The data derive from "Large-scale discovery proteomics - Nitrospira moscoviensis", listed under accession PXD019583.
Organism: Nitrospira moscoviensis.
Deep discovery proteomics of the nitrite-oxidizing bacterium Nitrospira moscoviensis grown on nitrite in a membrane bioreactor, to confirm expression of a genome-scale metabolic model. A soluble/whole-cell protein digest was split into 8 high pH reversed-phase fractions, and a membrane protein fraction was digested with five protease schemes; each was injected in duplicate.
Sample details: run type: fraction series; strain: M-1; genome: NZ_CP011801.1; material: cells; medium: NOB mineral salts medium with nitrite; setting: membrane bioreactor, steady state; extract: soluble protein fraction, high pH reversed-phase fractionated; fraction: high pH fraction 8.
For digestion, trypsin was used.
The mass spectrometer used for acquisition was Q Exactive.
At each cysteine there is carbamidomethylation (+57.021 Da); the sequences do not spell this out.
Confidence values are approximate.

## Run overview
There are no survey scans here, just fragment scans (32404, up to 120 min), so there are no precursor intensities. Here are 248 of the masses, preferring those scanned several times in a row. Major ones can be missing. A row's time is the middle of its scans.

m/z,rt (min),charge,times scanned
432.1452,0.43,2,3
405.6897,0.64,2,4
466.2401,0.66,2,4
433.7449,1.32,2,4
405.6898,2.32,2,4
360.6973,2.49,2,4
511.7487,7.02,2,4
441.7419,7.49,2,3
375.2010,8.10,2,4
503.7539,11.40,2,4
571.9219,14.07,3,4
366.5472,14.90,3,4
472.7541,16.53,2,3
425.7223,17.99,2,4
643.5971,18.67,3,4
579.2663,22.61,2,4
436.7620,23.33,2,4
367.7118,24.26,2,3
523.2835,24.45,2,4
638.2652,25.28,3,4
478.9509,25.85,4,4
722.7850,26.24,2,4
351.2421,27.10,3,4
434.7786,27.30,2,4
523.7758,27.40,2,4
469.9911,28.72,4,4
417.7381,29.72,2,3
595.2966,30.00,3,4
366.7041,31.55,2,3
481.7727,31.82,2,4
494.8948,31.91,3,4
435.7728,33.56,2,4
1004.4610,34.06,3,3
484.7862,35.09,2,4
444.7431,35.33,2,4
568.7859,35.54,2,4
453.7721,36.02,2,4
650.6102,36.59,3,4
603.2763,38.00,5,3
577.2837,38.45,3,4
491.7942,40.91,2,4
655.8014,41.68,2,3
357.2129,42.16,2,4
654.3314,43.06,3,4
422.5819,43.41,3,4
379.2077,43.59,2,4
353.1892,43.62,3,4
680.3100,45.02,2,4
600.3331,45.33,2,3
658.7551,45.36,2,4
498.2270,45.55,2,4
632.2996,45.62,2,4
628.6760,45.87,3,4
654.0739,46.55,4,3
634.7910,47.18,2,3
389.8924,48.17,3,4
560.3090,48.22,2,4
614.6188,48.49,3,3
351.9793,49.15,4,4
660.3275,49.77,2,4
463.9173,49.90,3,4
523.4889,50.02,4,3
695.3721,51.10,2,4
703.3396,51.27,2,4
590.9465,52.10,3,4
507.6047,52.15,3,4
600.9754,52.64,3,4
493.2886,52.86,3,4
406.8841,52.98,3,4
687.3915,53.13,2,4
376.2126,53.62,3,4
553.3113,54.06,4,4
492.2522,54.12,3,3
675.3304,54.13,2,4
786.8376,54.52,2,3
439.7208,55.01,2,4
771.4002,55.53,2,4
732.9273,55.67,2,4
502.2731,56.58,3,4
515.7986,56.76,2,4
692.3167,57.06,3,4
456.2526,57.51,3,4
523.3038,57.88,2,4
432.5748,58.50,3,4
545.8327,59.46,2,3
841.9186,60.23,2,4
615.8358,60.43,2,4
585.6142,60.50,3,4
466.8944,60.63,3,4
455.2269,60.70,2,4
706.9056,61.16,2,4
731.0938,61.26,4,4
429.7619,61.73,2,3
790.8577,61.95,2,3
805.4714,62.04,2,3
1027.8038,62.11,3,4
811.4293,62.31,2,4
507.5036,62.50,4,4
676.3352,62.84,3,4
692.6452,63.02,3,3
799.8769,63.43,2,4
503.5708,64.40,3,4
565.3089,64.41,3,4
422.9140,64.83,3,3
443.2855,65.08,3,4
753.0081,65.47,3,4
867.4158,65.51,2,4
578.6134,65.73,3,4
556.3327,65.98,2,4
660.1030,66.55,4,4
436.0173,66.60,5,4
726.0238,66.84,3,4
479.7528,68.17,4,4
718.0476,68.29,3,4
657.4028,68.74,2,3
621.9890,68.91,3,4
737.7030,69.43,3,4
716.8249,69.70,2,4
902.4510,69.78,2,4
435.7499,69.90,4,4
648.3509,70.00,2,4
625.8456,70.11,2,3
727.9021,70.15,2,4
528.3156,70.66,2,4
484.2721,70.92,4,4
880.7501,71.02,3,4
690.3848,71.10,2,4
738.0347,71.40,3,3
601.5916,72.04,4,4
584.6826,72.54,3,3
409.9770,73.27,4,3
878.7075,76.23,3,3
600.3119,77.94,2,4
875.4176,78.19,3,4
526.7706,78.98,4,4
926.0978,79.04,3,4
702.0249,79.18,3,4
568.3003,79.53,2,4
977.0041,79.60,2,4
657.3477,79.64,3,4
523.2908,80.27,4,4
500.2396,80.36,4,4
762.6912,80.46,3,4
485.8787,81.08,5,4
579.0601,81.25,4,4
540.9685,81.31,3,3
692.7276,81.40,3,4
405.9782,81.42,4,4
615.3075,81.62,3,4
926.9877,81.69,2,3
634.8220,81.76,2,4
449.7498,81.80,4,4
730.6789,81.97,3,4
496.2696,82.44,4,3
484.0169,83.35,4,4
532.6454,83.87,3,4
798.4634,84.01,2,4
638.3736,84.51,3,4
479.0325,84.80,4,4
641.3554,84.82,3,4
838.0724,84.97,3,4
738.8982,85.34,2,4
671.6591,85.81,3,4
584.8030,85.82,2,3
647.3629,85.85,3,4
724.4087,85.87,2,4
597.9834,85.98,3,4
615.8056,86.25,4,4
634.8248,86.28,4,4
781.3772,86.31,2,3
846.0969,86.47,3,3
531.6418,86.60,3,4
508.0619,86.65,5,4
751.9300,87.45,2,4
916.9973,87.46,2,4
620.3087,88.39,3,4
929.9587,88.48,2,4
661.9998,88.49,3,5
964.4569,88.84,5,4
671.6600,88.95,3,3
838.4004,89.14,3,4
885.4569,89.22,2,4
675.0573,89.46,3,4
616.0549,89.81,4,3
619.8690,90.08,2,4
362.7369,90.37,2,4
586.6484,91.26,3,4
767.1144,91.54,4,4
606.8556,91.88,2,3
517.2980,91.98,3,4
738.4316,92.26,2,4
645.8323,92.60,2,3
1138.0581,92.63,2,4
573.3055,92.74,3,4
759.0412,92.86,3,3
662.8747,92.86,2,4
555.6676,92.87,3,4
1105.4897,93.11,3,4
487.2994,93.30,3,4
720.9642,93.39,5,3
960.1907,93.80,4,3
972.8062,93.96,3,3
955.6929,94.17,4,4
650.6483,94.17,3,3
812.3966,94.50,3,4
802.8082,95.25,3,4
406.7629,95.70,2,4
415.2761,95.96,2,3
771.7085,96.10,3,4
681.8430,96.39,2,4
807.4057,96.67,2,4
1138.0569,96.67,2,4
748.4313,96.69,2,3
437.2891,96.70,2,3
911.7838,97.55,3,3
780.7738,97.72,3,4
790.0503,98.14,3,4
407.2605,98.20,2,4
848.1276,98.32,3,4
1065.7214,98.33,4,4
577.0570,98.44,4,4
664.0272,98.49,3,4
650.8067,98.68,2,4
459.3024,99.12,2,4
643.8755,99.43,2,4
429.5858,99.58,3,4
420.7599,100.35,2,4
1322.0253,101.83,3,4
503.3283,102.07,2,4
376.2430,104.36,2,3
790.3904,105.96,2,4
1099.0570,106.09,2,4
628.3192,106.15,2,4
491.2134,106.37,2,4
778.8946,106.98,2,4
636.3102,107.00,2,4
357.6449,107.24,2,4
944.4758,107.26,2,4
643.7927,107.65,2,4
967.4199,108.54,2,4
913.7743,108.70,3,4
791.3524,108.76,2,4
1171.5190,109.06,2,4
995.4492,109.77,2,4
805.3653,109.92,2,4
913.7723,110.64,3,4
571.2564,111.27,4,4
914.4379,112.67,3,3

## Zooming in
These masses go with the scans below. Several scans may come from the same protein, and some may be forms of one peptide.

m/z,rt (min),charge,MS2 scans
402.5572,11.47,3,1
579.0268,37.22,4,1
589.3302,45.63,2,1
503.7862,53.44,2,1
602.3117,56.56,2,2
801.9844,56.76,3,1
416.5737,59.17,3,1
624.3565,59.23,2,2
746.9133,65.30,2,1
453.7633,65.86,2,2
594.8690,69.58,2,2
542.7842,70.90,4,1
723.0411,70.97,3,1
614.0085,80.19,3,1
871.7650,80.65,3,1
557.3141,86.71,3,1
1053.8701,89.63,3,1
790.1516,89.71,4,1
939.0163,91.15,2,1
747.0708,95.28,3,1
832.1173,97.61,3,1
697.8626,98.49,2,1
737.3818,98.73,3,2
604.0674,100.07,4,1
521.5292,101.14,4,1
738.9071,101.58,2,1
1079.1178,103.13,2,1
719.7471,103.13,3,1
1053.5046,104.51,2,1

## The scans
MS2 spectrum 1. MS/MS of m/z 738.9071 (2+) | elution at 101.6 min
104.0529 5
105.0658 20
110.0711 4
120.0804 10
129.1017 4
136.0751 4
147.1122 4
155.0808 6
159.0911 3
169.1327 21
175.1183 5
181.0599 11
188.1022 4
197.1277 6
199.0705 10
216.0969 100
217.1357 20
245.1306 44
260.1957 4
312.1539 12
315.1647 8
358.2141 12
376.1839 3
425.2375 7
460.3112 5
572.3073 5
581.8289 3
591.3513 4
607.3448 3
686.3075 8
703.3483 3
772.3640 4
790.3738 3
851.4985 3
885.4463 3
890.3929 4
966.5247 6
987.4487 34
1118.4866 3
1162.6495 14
Annotated peaks: 216.0969 is b2 | 169.1327 is int. VP-CO | 1162.6495 is y10 | 312.1539 is int. PVD | 120.0804 is Imm-F | 199.0705 is b2-NH3 | 315.1647 is b3 | 425.2375 is int. PVDL | 197.1277 is int. VP | 966.5247 is y8 | 572.3073 is int. PVDLF | 104.0529 is Imm-M | 460.3112 is y4 | 260.1957 is y2 | 591.3513 is y5 | 129.1017 is y1-H2O | 147.1122 is y1 | 188.1022 is a2 | 376.1839 is int. DLF | 851.4985 is y7 | 703.3483 is int. PVDLFM | 581.8289 is y10 2+
Match: SQVPVDLFMSILK
ID confidence: very high, 99%
Also possible: none

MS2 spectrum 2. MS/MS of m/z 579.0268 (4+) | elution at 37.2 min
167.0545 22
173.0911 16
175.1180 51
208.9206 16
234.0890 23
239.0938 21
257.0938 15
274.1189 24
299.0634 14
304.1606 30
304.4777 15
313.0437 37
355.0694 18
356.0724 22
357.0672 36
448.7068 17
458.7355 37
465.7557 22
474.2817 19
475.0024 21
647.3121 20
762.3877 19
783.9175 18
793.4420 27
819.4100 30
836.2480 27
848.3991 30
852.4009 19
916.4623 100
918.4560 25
Annotated peaks: 916.4623 is y9 | 175.1180 is y1 | 458.7355 is y9 2+ | 819.4100 is y8 | 274.1189 is b2 | 762.3877 is y7
Match: LCTPCDHIGSQKPGSAMQVAR
ID confidence: high, 90%
Also possible: none

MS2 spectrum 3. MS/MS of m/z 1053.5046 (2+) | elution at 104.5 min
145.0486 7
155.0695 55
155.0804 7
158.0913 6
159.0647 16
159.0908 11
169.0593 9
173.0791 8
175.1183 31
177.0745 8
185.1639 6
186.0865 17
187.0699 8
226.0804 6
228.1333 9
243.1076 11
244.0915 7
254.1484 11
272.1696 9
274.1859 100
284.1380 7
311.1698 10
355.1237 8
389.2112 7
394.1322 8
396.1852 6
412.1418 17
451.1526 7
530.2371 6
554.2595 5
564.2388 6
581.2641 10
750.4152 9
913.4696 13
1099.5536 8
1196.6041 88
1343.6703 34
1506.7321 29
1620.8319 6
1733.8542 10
Annotated peaks: 274.1859 is y2 | 1196.6041 is y9 | 1343.6703 is y10 | 175.1183 is y1 | 1506.7321 is y11 | 412.1418 is b5-NH3 | 186.0865 is b2 | 913.4696 is y7 | 243.1076 is b3 | 159.0908 is Imm-W | 581.2641 is b7-H2O | 1733.8542 is y14 | 750.4152 is y6 | 228.1333 is int. GGL | 169.0593 is b2-NH3 | 187.0699 is int. GE | 1099.5536 is y8 | 355.1237 is b4-NH3 | 284.1380 is int. PW | 389.2112 is y3 | 244.0915 is int. GEG | 158.0913 is a2 | 226.0804 is b3-NH3
Match: GQGEGGLYFPWYTIFDVR via the M+1 peak
ID confidence: very high, 99%
Also possible: none

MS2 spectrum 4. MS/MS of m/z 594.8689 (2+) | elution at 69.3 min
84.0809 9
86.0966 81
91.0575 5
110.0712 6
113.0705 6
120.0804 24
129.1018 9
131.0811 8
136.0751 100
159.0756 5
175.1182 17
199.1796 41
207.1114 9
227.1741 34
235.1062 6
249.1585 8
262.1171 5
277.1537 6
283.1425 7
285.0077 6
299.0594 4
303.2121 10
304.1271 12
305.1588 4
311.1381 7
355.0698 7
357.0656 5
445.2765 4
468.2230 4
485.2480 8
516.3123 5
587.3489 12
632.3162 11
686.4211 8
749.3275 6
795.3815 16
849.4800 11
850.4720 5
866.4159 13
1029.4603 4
Annotated peaks: 136.0751 is Imm-Y | 86.0966 is Imm-L/I | 199.1796 is a2 | 227.1741 is b2 | 587.3489 is y6 | 849.4800 is y8 | 129.1018 is y1-H2O | 84.0809 is Imm-K-NH3 | 249.1585 is int. IY-CO | 686.4211 is y7 | 277.1537 is int. IY | 516.3123 is y5 | 445.2765 is y4
Match: LLIYVAANLAK
ID confidence: very high, 99%
Also possible: none
Another precursor seems to contribute: GTYAYFYFR (2+, m/z 594.28): 159.0756 is b2 | 175.1182 is y1 | 485.2480 is y3 | 632.3162 is y4 | 795.3815 is y5 | 866.4159 is y6

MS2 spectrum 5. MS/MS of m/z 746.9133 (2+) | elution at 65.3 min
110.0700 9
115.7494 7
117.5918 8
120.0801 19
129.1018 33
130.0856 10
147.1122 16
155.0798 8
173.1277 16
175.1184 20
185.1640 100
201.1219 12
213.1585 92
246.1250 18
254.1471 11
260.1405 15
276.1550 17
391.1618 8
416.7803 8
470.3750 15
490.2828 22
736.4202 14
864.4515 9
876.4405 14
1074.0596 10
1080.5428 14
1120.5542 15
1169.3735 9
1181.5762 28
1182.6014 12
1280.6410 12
Annotated peaks: 185.1640 is a2 | 213.1585 is b2 | 129.1018 is y1-H2O | 490.2828 is y4 | 120.0801 is Imm-F | 276.1550 is y2 | 173.1277 is int. VT-CO | 147.1122 is y1 | 1080.5428 is y9 | 736.4202 is y6 | 201.1219 is int. VT | 130.0856 is y1-NH3 | 391.1618 is int. DQF
Match: IVVTTDQFVTLEK
ID confidence: very high, 99%
Also possible: none

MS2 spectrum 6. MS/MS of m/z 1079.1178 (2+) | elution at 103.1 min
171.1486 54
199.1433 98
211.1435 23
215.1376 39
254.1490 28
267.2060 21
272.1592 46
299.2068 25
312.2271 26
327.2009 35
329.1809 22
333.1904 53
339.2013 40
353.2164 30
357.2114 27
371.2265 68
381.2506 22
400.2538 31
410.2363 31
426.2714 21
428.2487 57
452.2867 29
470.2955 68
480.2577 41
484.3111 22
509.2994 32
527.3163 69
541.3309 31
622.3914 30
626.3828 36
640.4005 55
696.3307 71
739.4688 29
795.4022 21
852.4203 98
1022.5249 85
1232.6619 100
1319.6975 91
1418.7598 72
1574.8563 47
Annotated peaks: 1232.6619 is y11 | 199.1433 is b2 | 852.4203 is y7 | 1319.6975 is y12 | 1022.5249 is y9 | 1418.7598 is y13 | 696.3307 is y5 | 470.2955 is b5 | 371.2265 is int. VITG | 640.4005 is b7 | 171.1486 is a2 | 333.1904 is y2 | 1574.8563 is y15 | 272.1592 is int. ITG | 480.2577 is y3 | 215.1376 is int. IT | 327.2009 is int. GLGV | 622.3914 is b7-H2O | 452.2867 is b5-H2O | 739.4688 is b8 | 254.1490 is int. ITG-H2O | 357.2114 is int. IGVS | 312.2271 is b3 | 211.1435 is int. PI | 329.1809 is int. TGLG | 381.2506 is int. PIGI | 795.4022 is y6
Match: VVITGLGVVSPIGIGVSEFWK
ID confidence: very high, 99%
Also possible: none

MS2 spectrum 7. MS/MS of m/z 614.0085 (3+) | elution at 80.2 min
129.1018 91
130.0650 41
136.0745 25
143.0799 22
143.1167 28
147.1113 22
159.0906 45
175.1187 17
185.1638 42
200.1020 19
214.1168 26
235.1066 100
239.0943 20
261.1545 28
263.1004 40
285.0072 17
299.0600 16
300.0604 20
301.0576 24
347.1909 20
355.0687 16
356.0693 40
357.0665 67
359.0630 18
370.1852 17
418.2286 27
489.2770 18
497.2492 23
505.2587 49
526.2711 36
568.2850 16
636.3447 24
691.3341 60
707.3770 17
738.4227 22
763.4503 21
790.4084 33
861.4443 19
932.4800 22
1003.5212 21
Annotated peaks: 129.1018 is y1-H2O | 691.3341 is y6 | 505.2587 is y5 | 159.0906 is Imm-W | 185.1638 is a2 | 790.4084 is y7 | 418.2286 is y4 | 214.1168 is int. AAA | 497.2492 is int. PGGWV | 932.4800 is y9 | 147.1113 is y1 | 738.4227 is b7 | 1003.5212 is y10 | 347.1909 is y3 | 861.4443 is y8 | 568.2850 is int. PGGWVA
Match: VLKPGGWVAAAVWSAAEK
ID confidence: very high, 99%
Also possible: none

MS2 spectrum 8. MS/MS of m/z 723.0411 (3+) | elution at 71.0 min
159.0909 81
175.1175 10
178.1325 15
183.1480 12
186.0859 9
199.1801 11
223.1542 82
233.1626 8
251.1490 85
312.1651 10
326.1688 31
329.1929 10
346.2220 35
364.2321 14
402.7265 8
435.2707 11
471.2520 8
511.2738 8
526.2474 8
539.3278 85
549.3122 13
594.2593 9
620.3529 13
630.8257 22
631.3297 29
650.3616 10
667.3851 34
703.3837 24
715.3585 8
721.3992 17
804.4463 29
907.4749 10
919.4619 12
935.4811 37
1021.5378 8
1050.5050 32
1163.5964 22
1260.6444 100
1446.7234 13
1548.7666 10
Annotated peaks: 1260.6444 is y11 | 539.3278 is y5 | 251.1490 is b2 | 223.1542 is a2 | 159.0909 is Imm-W | 935.4811 is y8 | 346.2220 is b3-H2O | 667.3851 is y6 | 1050.5050 is y9 | 326.1688 is int. PLD | 804.4463 is y7 | 631.3297 is y11 2+ isotope | 703.3837 is b7-H2O | 1163.5964 is y10 | 630.8257 is y11 2+ | 721.3992 is b7 | 364.2321 is b3 | 1446.7234 is y12 | 620.3529 is b6 | 549.3122 is b5 | 435.2707 is b4 | 907.4749 is b8 | 175.1175 is y1 | 312.1651 is y3-NH3 | 650.3616 is y6-NH3 | 329.1929 is y3 | 186.0859 is int. AN | 402.7265 is y7 2+ | 715.3585 is y12-NH3 2+
Match: HLLANATWPLDMHQPLGPR
ID confidence: very high, 99%
Also possible: none

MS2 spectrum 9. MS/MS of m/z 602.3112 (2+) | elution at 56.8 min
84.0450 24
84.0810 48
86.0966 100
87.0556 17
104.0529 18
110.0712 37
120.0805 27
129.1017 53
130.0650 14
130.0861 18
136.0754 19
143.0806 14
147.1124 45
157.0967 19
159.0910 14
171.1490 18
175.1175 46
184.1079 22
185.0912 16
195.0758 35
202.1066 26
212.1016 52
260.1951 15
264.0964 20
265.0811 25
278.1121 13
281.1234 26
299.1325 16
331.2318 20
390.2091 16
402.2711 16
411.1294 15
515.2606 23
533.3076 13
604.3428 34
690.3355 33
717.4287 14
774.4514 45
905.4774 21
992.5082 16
Annotated peaks: 86.0966 is Imm-L/I | 129.1017 is y1-H2O | 212.1016 is b2 | 84.0810 is Imm-K-NH3 | 147.1124 is y1 | 774.4514 is y8 | 195.0758 is b2-NH3 | 604.3428 is y6 | 281.1234 is b3-H2O | 184.1079 is a2 | 905.4774 is y9 | 331.2318 is y3 | 157.0967 is int. PS-CO | 130.0861 is y1-NH3 | 104.0529 is Imm-M | 87.0556 is a1 | 992.5082 is y10 | 402.2711 is y4 | 185.0912 is int. PS | 299.1325 is b3 | 260.1951 is y2 | 143.0806 is int. AA | 717.4287 is y7 | 533.3076 is y5
Match: NPSMGLAMAAIK
ID confidence: very high, 99%
Also possible: none

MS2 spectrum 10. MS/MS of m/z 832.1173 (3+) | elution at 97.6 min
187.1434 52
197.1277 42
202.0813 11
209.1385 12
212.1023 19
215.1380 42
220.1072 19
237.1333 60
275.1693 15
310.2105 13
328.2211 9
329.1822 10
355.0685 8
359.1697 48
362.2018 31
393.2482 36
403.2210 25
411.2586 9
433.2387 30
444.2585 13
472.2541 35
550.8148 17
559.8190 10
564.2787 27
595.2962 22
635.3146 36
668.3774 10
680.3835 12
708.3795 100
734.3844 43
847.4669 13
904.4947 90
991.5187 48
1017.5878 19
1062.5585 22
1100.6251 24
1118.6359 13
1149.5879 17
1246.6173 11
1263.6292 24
Annotated peaks: 708.3795 is b6 | 904.4947 is b8 | 237.1333 is b2 | 187.1434 is int. IT-CO | 359.1697 is int. PNF | 991.5187 is y11 | 734.3844 is y8 | 197.1277 is int. PV | 215.1380 is int. IT | 635.3146 is y7 | 472.2541 is int. PNFI | 362.2018 is y4 | 433.2387 is y5 | 564.2787 is y6 | 403.2210 is b7 2+ | 1263.6292 is y14 | 1100.6251 is b10-H2O | 595.2962 is b5 | 1062.5585 is y12 | 1017.5878 is b9 | 212.1023 is int. PN | 1149.5879 is y13 | 550.8148 is b10-H2O 2+ | 275.1693 is y3 | 1118.6359 is b10 | 310.2105 is int. IPV | 847.4669 is y9 | 680.3835 is a6 | 209.1385 is a2 | 202.0813 is int. NS | 559.8190 is b10 2+ | 329.1822 is int. TLN | 668.3774 is int. PNFIPV | 411.2586 is int. PVIT | 328.2211 is int. ITL
Match: VHPNFIPVITLNSASGIVAMASGAK
ID confidence: very high, 99%
Also possible: none

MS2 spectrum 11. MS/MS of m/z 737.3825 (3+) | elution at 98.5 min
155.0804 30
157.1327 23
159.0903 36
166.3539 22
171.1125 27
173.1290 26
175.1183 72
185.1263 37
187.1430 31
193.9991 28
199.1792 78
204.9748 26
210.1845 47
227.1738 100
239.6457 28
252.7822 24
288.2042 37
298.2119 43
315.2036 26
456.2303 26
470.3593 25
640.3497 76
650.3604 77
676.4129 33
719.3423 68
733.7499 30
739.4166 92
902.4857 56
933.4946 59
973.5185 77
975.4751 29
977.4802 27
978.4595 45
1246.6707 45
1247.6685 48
Annotated peaks: 739.4166 is y6 | 650.3604 is b6 | 973.5185 is y8 | 640.3497 is y5 | 175.1183 is y1 | 902.4857 is y7 | 288.2042 is y2 | 977.4802 is b9
Match: SALQHLPDDFIAYVSQHLR
ID confidence: high, 90%
Also possible: none

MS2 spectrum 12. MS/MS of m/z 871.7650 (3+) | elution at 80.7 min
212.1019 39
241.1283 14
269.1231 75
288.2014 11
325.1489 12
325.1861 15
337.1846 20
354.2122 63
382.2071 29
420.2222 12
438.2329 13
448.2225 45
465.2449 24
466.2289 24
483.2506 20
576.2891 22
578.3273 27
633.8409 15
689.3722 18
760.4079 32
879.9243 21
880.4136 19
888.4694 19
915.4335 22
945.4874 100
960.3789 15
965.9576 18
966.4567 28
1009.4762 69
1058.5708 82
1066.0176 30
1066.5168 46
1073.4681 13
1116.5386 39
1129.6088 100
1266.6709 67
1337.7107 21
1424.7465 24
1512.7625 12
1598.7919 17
Annotated peaks: 945.4874 is y8 | 1129.6088 is y10 | 1058.5708 is y9 | 269.1231 is b3 | 1009.4762 is y19 2+ | 1266.6709 is y11 | 354.2122 is a4 | 1066.5168 is y20 2+ isotope | 212.1019 is int. PN | 1116.5386 is y21 2+ | 760.4079 is y6 | 1066.0176 is y20 2+ | 382.2071 is b4 | 966.4567 is y18 2+ isotope | 578.3273 is b6-H2O | 465.2449 is b5-H2O | 466.2289 is b5-NH3 | 1424.7465 is y13 | 576.2891 is y4 | 915.4335 is y17 2+ | 1337.7107 is y12 | 879.9243 is y16 2+ | 483.2506 is b5 | 888.4694 is y7 | 689.3722 is y5 | 965.9576 is y18 2+ | 1598.7919 is y15 | 633.8409 is y11 2+ | 325.1861 is int. PNL | 241.1283 is a3 | 288.2014 is y2
Match: GPNLTISTACSSSAHALGQALQCIR
ID confidence: very high, 99%
Also possible: none

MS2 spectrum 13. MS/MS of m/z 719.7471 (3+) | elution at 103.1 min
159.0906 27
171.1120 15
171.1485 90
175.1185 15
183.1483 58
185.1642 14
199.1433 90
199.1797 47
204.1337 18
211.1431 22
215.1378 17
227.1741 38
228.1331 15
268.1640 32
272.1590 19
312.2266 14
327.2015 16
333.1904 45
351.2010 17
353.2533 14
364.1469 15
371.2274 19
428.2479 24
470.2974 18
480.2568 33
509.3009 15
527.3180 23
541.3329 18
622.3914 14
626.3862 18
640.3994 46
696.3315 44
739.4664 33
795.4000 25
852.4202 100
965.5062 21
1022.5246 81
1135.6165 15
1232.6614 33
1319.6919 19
The same neutral mass as scan 6, at another charge and at about the same time. The peaks in common include scan 6's y2, y3, y5, y6, y7, y9, y11 and y12.
Annotated peaks: 852.4202 is y7 | 171.1485 is a2 | 199.1433 is b2 | 1022.5246 is y9 | 183.1483 is int. PI-CO | 640.3994 is b7 | 333.1904 is y2 | 696.3315 is y5 | 480.2568 is y3 | 1232.6614 is y11 | 739.4664 is b8 | 268.1640 is int. PIG | 159.0906 is Imm-W | 795.4000 is y6 | 211.1431 is int. PI | 965.5062 is y8 | 272.1590 is int. ITG | 1319.6919 is y12 | 371.2274 is int. VITG | 470.2974 is b5 | 215.1378 is int. IT | 327.2015 is int. GLGV | 228.1331 is int. GLG | 171.1120 is int. GL | 1135.6165 is y10 | 364.1469 is int. SEF | 312.2266 is b3 | 622.3914 is b7-H2O
Match: VVITGLGVVSPIGIGVSEFWK
ID confidence: very high, 98%
Also possible: none

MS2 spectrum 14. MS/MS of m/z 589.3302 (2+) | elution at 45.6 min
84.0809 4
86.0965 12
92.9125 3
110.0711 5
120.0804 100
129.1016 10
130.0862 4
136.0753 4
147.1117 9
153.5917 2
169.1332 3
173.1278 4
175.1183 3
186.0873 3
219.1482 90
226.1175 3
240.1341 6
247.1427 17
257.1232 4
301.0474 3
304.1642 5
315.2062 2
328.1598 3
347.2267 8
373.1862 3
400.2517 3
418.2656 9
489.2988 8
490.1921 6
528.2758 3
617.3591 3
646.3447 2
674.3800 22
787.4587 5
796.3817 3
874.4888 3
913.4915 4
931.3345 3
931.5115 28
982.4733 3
Annotated peaks: 120.0804 is Imm-F | 219.1482 is a2 | 931.5115 is y10 | 674.3800 is y7 | 247.1427 is b2 | 86.0965 is Imm-L/I | 129.1016 is y1-H2O | 418.2656 is y4 | 147.1117 is y1 | 347.2267 is y3 | 489.2988 is y5 | 787.4587 is y8 | 304.1642 is b3 | 257.1232 is int. GQA | 130.0862 is y1-NH3 | 84.0809 is Imm-K-NH3 | 373.1862 is b4-H2O | 186.0873 is int. GQ | 328.1598 is int. GQAA | 400.2517 is y4-H2O | 617.3591 is y6 | 874.4888 is y9
Match: FVGSIGQAASLK
ID confidence: very high, 99%
Also possible: none

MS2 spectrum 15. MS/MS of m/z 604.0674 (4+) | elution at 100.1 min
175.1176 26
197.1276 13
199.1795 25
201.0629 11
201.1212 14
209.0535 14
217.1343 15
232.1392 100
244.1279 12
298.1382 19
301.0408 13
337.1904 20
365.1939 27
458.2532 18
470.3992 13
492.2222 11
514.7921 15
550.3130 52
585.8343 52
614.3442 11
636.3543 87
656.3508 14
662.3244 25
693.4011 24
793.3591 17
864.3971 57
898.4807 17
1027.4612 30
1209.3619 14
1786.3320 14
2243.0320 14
Annotated peaks: 232.1392 is y2 | 636.3543 is y12 2+ | 864.3971 is b8 | 550.3130 is y10 2+ | 585.8343 is y11 2+ | 1027.4612 is b9 | 365.1939 is b3 | 175.1176 is y1 | 662.3244 is b6 | 337.1904 is y6 2+ | 298.1382 is int. PEA | 458.2532 is y8 2+ | 793.3591 is b7 | 898.4807 is y8-NH3 | 514.7921 is y9 2+ | 656.3508 is y6-NH3 | 244.1279 is int. TAA
Match: LNHPEAMAYLTAAILEGIRDGR via the M+2 peak
ID confidence: very high, 99%
Also possible: none

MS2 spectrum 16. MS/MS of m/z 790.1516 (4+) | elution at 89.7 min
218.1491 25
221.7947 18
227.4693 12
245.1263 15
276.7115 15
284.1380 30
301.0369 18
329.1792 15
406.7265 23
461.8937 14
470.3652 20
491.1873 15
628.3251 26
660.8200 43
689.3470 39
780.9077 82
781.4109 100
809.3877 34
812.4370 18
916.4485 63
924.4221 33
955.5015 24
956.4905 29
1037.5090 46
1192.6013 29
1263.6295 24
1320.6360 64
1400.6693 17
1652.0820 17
Annotated peaks: 1320.6360 is y27-H2O 2+ | 689.3470 is y7 | 1192.6013 is y12 | 628.3251 is b7 | 218.1491 is y2 | 1263.6295 is y13 | 812.4370 is b9 | 1400.6693 is y14 | 329.1792 is y3-H2O
Match: LALDSAGIAAAQVDYINAHATSTTIGDAVEAK
ID confidence: low, 60%
Also possible: none

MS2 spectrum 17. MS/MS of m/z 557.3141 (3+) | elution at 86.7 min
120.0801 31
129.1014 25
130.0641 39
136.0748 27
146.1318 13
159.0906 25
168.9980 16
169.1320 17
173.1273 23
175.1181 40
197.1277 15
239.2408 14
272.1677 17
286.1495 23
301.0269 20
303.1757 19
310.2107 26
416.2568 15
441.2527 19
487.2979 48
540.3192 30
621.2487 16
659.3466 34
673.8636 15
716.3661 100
Annotated peaks: 716.3661 is y7 | 487.2979 is y4 | 175.1181 is y1 | 659.3466 is y6 | 540.3192 is b5 | 310.2107 is int. PVL | 286.1495 is y2-NH3 | 303.1757 is y2 | 441.2527 is int. PVLM | 169.1320 is a2 | 197.1277 is b2 | 416.2568 is y3
Match: VPVLMLTSLGGDALQR
ID confidence: very high, 99%
Also possible: none

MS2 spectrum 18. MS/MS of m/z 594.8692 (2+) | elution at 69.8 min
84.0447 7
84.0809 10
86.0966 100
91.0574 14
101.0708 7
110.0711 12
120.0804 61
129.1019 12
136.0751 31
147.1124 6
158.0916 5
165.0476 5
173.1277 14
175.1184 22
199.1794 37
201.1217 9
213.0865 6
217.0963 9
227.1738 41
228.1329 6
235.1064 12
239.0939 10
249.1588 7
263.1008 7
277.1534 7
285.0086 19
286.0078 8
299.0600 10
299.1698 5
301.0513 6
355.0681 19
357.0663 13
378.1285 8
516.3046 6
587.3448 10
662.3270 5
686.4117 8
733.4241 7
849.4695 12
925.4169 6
The same precursor as scan 4 and at about the same time. Recurring here: scan 4's b2, y5, y6, y7 and y8.
Annotated peaks: 86.0966 is Imm-L/I | 227.1738 is b2 | 199.1794 is a2 | 136.0751 is Imm-Y | 129.1019 is y1-H2O | 849.4695 is y8 | 84.0809 is Imm-K-NH3 | 587.3448 is y6 | 201.1217 is y2-NH3 | 686.4117 is y7 | 249.1588 is int. IY-CO | 277.1534 is int. IY | 147.1124 is y1 | 516.3046 is y5 | 228.1329 is int. NL | 299.1698 is int. ANL
Match: LLIYVAANLAK
ID confidence: very high, 99%
Also possible: none

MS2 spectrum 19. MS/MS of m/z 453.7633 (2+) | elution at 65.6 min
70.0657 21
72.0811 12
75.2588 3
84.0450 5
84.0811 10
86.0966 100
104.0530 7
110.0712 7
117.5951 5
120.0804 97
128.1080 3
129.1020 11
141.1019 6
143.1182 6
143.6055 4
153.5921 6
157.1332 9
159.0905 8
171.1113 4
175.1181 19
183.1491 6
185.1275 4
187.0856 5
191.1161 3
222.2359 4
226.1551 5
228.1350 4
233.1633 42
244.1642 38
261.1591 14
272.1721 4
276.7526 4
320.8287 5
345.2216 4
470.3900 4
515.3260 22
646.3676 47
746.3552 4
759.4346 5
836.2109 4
Annotated peaks: 86.0966 is Imm-L/I | 120.0804 is Imm-F | 646.3676 is y6 | 233.1633 is a2 | 515.3260 is y5 | 175.1181 is y1 | 261.1591 is b2 | 104.0530 is Imm-M | 143.1182 is int. GL-CO | 345.2216 is y3 | 228.1350 is int. GLG | 171.1113 is int. GL
Match: FLMGLGIR
ID confidence: high, 95%
Also possible: none

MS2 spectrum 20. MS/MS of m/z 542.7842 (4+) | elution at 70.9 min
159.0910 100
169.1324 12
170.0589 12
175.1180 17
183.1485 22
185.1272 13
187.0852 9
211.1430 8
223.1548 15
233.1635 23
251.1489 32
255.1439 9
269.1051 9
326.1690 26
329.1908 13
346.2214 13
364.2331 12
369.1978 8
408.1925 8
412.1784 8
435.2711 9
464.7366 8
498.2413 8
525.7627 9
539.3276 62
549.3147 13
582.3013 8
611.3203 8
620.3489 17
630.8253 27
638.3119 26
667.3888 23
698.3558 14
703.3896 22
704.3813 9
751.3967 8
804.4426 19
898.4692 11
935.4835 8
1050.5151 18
Annotated peaks: 159.0910 is Imm-W | 539.3276 is y5 | 251.1489 is b2 | 630.8253 is y11 2+ | 326.1690 is int. PLD | 667.3888 is y6 | 183.1485 is int. PL-CO | 703.3896 is b7-H2O | 804.4426 is y7 | 1050.5151 is y9 | 175.1180 is y1 | 620.3489 is b6 | 223.1548 is a2 | 346.2214 is b3-H2O | 549.3147 is b5 | 185.1272 is int. LA | 329.1908 is y3 | 364.2331 is b3 | 255.1439 is y2-NH3 | 435.2711 is b4 | 269.1051 is int. MH | 525.7627 is y9 2+ | 935.4835 is y8 | 211.1430 is int. PL | 582.3013 is y10 2+
Match: HLLANATWPLDMHQPLGPR via the M+1 peak
ID confidence: very high, 99%
Also possible: none

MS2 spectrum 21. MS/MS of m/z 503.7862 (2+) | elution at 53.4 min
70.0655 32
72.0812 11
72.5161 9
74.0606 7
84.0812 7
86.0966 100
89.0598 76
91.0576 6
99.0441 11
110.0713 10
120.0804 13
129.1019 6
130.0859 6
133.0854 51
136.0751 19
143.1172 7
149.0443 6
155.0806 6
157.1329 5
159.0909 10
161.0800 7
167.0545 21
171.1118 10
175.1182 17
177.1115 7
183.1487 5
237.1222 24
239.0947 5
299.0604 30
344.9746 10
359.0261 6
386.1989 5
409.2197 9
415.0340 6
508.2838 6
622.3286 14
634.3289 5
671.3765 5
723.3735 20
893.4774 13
Annotated peaks: 86.0966 is Imm-L/I | 723.3735 is y6 | 175.1182 is y1 | 622.3286 is y5 | 893.4774 is y8 | 120.0804 is Imm-F | 72.0812 is Imm-V | 171.1118 is b2 | 409.2197 is y3 | 74.0606 is Imm-T | 143.1172 is a2 | 508.2838 is y4 | 386.1989 is int. GLTN
Match: LGLTNVSFR
ID confidence: very high, 99%
Also possible: none

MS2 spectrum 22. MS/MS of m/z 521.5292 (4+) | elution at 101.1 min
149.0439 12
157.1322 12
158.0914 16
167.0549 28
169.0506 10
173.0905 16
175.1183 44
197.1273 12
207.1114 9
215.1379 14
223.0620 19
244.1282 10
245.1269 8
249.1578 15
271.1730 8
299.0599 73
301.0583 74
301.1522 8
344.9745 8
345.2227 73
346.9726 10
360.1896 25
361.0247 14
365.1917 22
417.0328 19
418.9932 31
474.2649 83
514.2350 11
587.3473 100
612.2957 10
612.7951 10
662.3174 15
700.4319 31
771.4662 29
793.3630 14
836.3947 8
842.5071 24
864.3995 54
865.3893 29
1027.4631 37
Annotated peaks: 587.3473 is y5 | 474.2649 is y4 | 345.2227 is y3 | 864.3995 is b8 | 175.1183 is y1 | 1027.4631 is b9 | 700.4319 is y6 | 771.4662 is y7 | 842.5071 is y8 | 365.1917 is b3 | 158.0914 is y1-NH3 | 173.0905 is int. TA | 662.3174 is b6 | 793.3630 is b7 | 215.1379 is int. LT | 197.1273 is int. LT-H2O | 514.2350 is b9 2+ | 612.7951 is b11-H2O 2+ isotope | 612.2957 is b11-H2O 2+ | 244.1282 is int. TAA | 271.1730 is y2-NH3
Match: LNHPEAMAYLTAAILEGIR
ID confidence: very high, 99%
Also possible: none

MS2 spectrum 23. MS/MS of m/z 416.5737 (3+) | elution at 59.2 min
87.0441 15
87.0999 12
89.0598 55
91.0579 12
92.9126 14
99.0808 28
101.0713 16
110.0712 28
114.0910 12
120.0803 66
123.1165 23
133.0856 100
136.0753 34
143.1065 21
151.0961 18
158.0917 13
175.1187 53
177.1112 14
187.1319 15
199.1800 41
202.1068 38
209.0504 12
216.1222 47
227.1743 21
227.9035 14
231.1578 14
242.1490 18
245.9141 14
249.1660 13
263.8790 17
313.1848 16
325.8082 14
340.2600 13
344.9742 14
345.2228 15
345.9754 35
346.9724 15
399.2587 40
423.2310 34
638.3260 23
Annotated peaks: 120.0803 is Imm-F | 175.1187 is y1 | 199.1800 is a2 | 423.2310 is y3 | 638.3260 is y5 | 227.1743 is b2 | 313.1848 is int. LQA | 101.0713 is Imm-Q | 158.0917 is y1-NH3 | 340.2600 is b3
Match: LILQAASQFTR
ID confidence: very high, 99%
Also possible: none

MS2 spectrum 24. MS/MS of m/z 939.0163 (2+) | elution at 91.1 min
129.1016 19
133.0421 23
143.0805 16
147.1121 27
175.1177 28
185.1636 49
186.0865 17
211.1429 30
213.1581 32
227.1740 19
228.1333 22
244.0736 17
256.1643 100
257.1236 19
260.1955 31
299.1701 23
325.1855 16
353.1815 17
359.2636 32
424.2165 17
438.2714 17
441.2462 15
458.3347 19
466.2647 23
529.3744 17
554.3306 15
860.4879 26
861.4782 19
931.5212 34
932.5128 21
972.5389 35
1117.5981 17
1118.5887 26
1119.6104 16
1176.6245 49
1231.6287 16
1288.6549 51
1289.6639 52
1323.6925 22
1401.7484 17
Annotated peaks: 256.1643 is b3 | 1176.6245 is y12 | 972.5389 is y10 | 359.2636 is y3 | 260.1955 is y2 | 147.1121 is y1 | 299.1701 is int. LNA | 466.2647 is b5-NH3 | 1323.6925 is y13 | 458.3347 is y4 | 257.1236 is int. NAA | 129.1016 is y1-H2O | 529.3744 is y5 | 1119.6104 is y11 | 143.0805 is b2 | 554.3306 is b6
Match: AALLNAFGFGSNNAAVVLK
ID confidence: very high, 99%
Also possible: none
Another precursor seems to contribute: LVCTLGNWATQTLLER (2+, m/z 937.99): 175.1177 is y1 | 213.1581 is b2 | 931.5212 is y8 | 1117.5981 is y9 | 1231.6287 is y10 | 1288.6549 is y11 | 1401.7484 is y12

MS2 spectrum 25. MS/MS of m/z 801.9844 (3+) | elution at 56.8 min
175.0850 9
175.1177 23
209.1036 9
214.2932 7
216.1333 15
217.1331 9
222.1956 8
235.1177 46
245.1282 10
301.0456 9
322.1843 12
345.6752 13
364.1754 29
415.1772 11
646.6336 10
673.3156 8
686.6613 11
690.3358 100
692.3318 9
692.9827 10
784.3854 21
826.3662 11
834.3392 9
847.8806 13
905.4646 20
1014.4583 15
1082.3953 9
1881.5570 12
Annotated peaks: -
Match: no peptide assigned

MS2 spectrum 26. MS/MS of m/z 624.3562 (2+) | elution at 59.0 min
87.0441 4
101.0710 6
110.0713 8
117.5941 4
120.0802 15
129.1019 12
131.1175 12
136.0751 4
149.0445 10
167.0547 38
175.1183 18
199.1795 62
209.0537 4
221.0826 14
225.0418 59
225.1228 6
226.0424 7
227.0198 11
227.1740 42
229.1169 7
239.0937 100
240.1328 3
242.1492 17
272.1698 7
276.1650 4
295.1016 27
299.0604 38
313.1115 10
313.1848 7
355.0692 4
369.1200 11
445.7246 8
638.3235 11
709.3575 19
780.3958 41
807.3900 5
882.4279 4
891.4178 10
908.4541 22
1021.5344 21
The same neutral mass as scan 23, at another charge and at about the same time. The peaks in common include scan 23's b2, y1 and y5.
Annotated peaks: 199.1795 is a2 | 227.1740 is b2 | 780.3958 is y7 | 908.4541 is y8 | 1021.5344 is y9 | 709.3575 is y6 | 175.1183 is y1 | 120.0802 is Imm-F | 638.3235 is y5 | 445.7246 is y8-H2O 2+ | 313.1848 is int. LQA | 101.0710 is Imm-Q | 276.1650 is y2
Match: LILQAASQFTR
ID confidence: very high, 99%
Also possible: none

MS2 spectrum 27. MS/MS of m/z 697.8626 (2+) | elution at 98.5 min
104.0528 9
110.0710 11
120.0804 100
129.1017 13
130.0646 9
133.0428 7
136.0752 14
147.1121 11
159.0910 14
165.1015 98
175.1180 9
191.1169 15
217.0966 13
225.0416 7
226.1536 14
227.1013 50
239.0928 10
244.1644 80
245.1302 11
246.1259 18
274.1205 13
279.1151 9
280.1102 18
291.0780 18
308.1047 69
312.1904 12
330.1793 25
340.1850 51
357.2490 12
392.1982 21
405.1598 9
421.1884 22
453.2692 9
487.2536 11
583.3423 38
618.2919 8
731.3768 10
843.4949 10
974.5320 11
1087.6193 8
Annotated peaks: 120.0804 is Imm-F | 244.1644 is y2 | 308.1047 is b2 | 340.1850 is int. LPE | 227.1013 is int. PE | 583.3423 is y5 | 421.1884 is b3 | 392.1982 is int. LMF | 246.1259 is int. CL-CO | 280.1102 is a2 | 226.1536 is y2-H2O | 274.1205 is int. CL | 129.1017 is y1-H2O | 357.2490 is y3 | 245.1302 is int. LM | 147.1121 is y1 | 974.5320 is y8 | 487.2536 is int. FLPE | 843.4949 is y7 | 104.0528 is Imm-M | 405.1598 is int. CLM | 453.2692 is int. LPEI | 279.1151 is int. MF | 1087.6193 is y9 | 133.0428 is Imm-C(cam)
Match: FCLMFLPEIPK
ID confidence: very high, 99%
Also possible: none

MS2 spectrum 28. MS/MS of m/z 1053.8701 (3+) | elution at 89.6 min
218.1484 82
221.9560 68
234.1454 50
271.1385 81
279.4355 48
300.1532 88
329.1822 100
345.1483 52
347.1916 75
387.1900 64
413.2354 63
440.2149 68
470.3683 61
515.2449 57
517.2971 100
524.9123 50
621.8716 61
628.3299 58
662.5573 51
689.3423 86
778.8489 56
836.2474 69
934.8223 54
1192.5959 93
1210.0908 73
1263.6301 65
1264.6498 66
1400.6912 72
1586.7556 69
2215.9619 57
Annotated peaks: 329.1822 is y3-H2O | 517.2971 is y5 | 1192.5959 is y12 | 300.1532 is int. ALD | 689.3423 is y7 | 218.1484 is y2 | 271.1385 is int. AAQ | 347.1916 is y3 | 1400.6912 is y14 | 1263.6301 is y13 | 413.2354 is b4 | 628.3299 is b7
Match: LALDSAGIAAAQVDYINAHATSTTIGDAVEAK via the M+2 peak
ID confidence: moderate, 80%
Also possible: LALDSAGIAAAQVDYIN[Deamidated]AHATSTTIGDAVEAK via the M+1 peak - very low, 10%
Deamidation and a 13C precursor both add about 1 Da.

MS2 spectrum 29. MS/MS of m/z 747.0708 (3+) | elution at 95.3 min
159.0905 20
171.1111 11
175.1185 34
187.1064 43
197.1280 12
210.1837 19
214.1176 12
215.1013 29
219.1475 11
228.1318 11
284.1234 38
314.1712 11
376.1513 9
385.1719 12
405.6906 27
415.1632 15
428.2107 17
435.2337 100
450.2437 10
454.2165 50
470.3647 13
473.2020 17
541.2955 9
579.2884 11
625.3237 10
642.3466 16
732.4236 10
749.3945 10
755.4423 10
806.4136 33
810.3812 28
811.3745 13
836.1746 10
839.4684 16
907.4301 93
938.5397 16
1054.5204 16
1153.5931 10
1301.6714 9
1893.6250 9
Annotated peaks: 175.1185 is y1 | 806.4136 is y8 | 938.5397 is b9 | 1054.5204 is y10 | 839.4684 is b8 | 579.2884 is y5 | 1153.5931 is y11 | 749.3945 is y7 | 450.2437 is y4
Match: SRLPLSGQVFVFTGGLEAFGR via the M+1 peak
ID confidence: high, 90%
Also possible: none

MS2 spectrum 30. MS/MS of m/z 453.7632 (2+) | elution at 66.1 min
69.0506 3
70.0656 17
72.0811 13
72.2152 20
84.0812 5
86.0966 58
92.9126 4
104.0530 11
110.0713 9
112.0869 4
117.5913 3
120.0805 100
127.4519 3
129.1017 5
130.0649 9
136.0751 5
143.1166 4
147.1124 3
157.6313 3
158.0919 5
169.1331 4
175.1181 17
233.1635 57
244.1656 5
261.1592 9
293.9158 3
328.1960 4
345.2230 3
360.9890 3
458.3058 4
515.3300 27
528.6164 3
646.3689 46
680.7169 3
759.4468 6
The same precursor as scan 19 and at about the same time. Recurring here: that scan's b2, y1, y3, y5 and y6.
Annotated peaks: 120.0805 is Imm-F | 86.0966 is Imm-L/I | 233.1635 is a2 | 646.3689 is y6 | 515.3300 is y5 | 175.1181 is y1 | 104.0530 is Imm-M | 261.1592 is b2 | 759.4468 is y7 | 158.0919 is y1-NH3 | 328.1960 is y3-NH3 | 458.3058 is y4 | 112.0869 is Imm-R-NH3 | 345.2230 is y3
Match: FLMGLGIR
ID confidence: very high, 99%
Also possible: none

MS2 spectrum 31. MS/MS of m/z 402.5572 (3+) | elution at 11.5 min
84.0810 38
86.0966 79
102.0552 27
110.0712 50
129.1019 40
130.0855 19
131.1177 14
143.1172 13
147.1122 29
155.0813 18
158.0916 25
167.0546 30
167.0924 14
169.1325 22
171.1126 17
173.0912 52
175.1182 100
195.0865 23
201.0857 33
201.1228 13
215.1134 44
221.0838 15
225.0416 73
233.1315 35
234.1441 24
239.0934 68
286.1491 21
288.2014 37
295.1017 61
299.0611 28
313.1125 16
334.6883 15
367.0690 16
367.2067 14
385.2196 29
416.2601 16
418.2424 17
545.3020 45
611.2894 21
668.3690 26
Annotated peaks: 86.0966 is Imm-L/I | 173.0912 is a2 | 110.0712 is Imm-H | 129.1019 is y1-H2O | 84.0810 is Imm-K-NH3 | 201.0857 is b2 | 147.1122 is y1 | 102.0552 is Imm-E | 234.1441 is y2 | 130.0855 is y1-NH3 | 418.2424 is y7 2+
Match: AEVAHHTILSK
ID confidence: high, 90%
Also possible: none

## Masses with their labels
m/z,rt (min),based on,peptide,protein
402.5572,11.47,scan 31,AEVAHHTILSK,TnsA endonuclease (A0A0K2G6K3)
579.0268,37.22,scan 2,LCTPCDHIGSQKPGSAMQVAR,TnsA endonuclease (A0A0K2G6K3)
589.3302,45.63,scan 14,FVGSIGQAASLK,3-hydroxyacid dehydrogenase (A0A0K2GK06)
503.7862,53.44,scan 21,LGLTNVSFR,Putative Ubiquinone/menaquinone biosynthesis methyltransferase UbiE (A0A0K2GHU6)
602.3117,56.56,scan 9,NPSMGLAMAAIK,Putative Ubiquinone/menaquinone biosynthesis methyltransferase UbiE (A0A0K2GHU6)
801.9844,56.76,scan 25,unlabelled,-
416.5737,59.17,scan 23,LILQAASQFTR,Putative Ubiquinone/menaquinone biosynthesis methyltransferase UbiE (A0A0K2GHU6)
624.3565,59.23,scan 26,LILQAASQFTR,Putative Ubiquinone/menaquinone biosynthesis methyltransferase UbiE (A0A0K2GHU6)
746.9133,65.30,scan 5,IVVTTDQFVTLEK,TnsA endonuclease (A0A0K2G6K3)
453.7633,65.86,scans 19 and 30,FLMGLGIR,ligA
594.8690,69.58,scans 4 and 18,LLIYVAANLAK,ureA
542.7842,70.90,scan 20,HLLANATWPLDMHQPLGPR via the M+1 peak,TnsA endonuclease (A0A0K2G6K3)
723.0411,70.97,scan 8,HLLANATWPLDMHQPLGPR,TnsA endonuclease (A0A0K2G6K3)
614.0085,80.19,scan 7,VLKPGGWVAAAVWSAAEK,Putative Ubiquinone/menaquinone biosynthesis methyltransferase UbiE (A0A0K2GHU6)
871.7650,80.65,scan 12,GPNLTISTACSSSAHALGQALQCIR,fabF
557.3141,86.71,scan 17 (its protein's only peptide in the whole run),VPVLMLTSLGGDALQR,Response regulatory domain-containing protein (A0A0K2GDS0) (rests on one peptide)
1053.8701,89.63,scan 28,LALDSAGIAAAQVDYINAHATSTTIGDAVEAK via the M+2 peak (uncertain),fabF
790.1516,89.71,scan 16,LALDSAGIAAAQVDYINAHATSTTIGDAVEAK (uncertain),"fabF, if the peptide is right"
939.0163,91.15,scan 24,AALLNAFGFGSNNAAVVLK,fabF
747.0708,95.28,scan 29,SRLPLSGQVFVFTGGLEAFGR via the M+1 peak,ligA
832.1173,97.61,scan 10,VHPNFIPVITLNSASGIVAMASGAK,fabF
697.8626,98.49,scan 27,FCLMFLPEIPK,Putative Ubiquinone/menaquinone biosynthesis methyltransferase UbiE (A0A0K2GHU6)
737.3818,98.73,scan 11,SALQHLPDDFIAYVSQHLR,TnsA endonuclease (A0A0K2G6K3)
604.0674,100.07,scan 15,LNHPEAMAYLTAAILEGIRDGR via the M+2 peak,ureA
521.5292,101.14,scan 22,LNHPEAMAYLTAAILEGIR,ureA
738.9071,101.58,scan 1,SQVPVDLFMSILK,3-hydroxyacid dehydrogenase (A0A0K2GK06)
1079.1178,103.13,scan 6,VVITGLGVVSPIGIGVSEFWK,fabF
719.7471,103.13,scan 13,VVITGLGVVSPIGIGVSEFWK,fabF
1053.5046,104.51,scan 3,GQGEGGLYFPWYTIFDVR via the M+1 peak,TnsA endonuclease (A0A0K2G6K3)

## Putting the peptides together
- Scans 1 and 14: 2 peptides of 3-hydroxyacid dehydrogenase (NITMOv2_4821, A0A0K2GK06). These scans cover residues 157-168 and 192-204 of its 289 residues.
- Scans 2, 3, 5, 8, 11, 20 and 31: 6 peptides of TnsA endonuclease (NITMOv2_0120, A0A0K2G6K3). These scans cover residues 22-39, 112-124 and 189-258 of its 266 residues.
- Scans 4, 15, 18 and 22: 3 peptides of Urease subunit gamma (ureA, A0A0K2G9N5). These scans cover residues 11-21 and 30-51 of its 100 residues.
- Scans 6, 10, 12, 13, 24 and 28: 5 peptides of 3-oxoacyl-[acyl-carrier-protein] synthase 2 (fabF, A0A0K2GCE9). These scans cover residues 5-25, 133-182, 290-321 and 396-414 of its 418 residues. Scan 16 may belong here too.
- Scans 7, 9, 21, 23, 26 and 27: 5 peptides of Putative Ubiquinone/menaquinone biosynthesis methyltransferase UbiE (NITMOv2_4119, A0A0K2GHU6). These scans cover residues 99-107, 128-138, 146-175 and 257-267 of its 286 residues.
- Scans 19, 29 and 30: 2 peptides of DNA ligase (ligA, A0A0K2GCN1). These scans cover residues 543-550 and 625-645 of its 707 residues.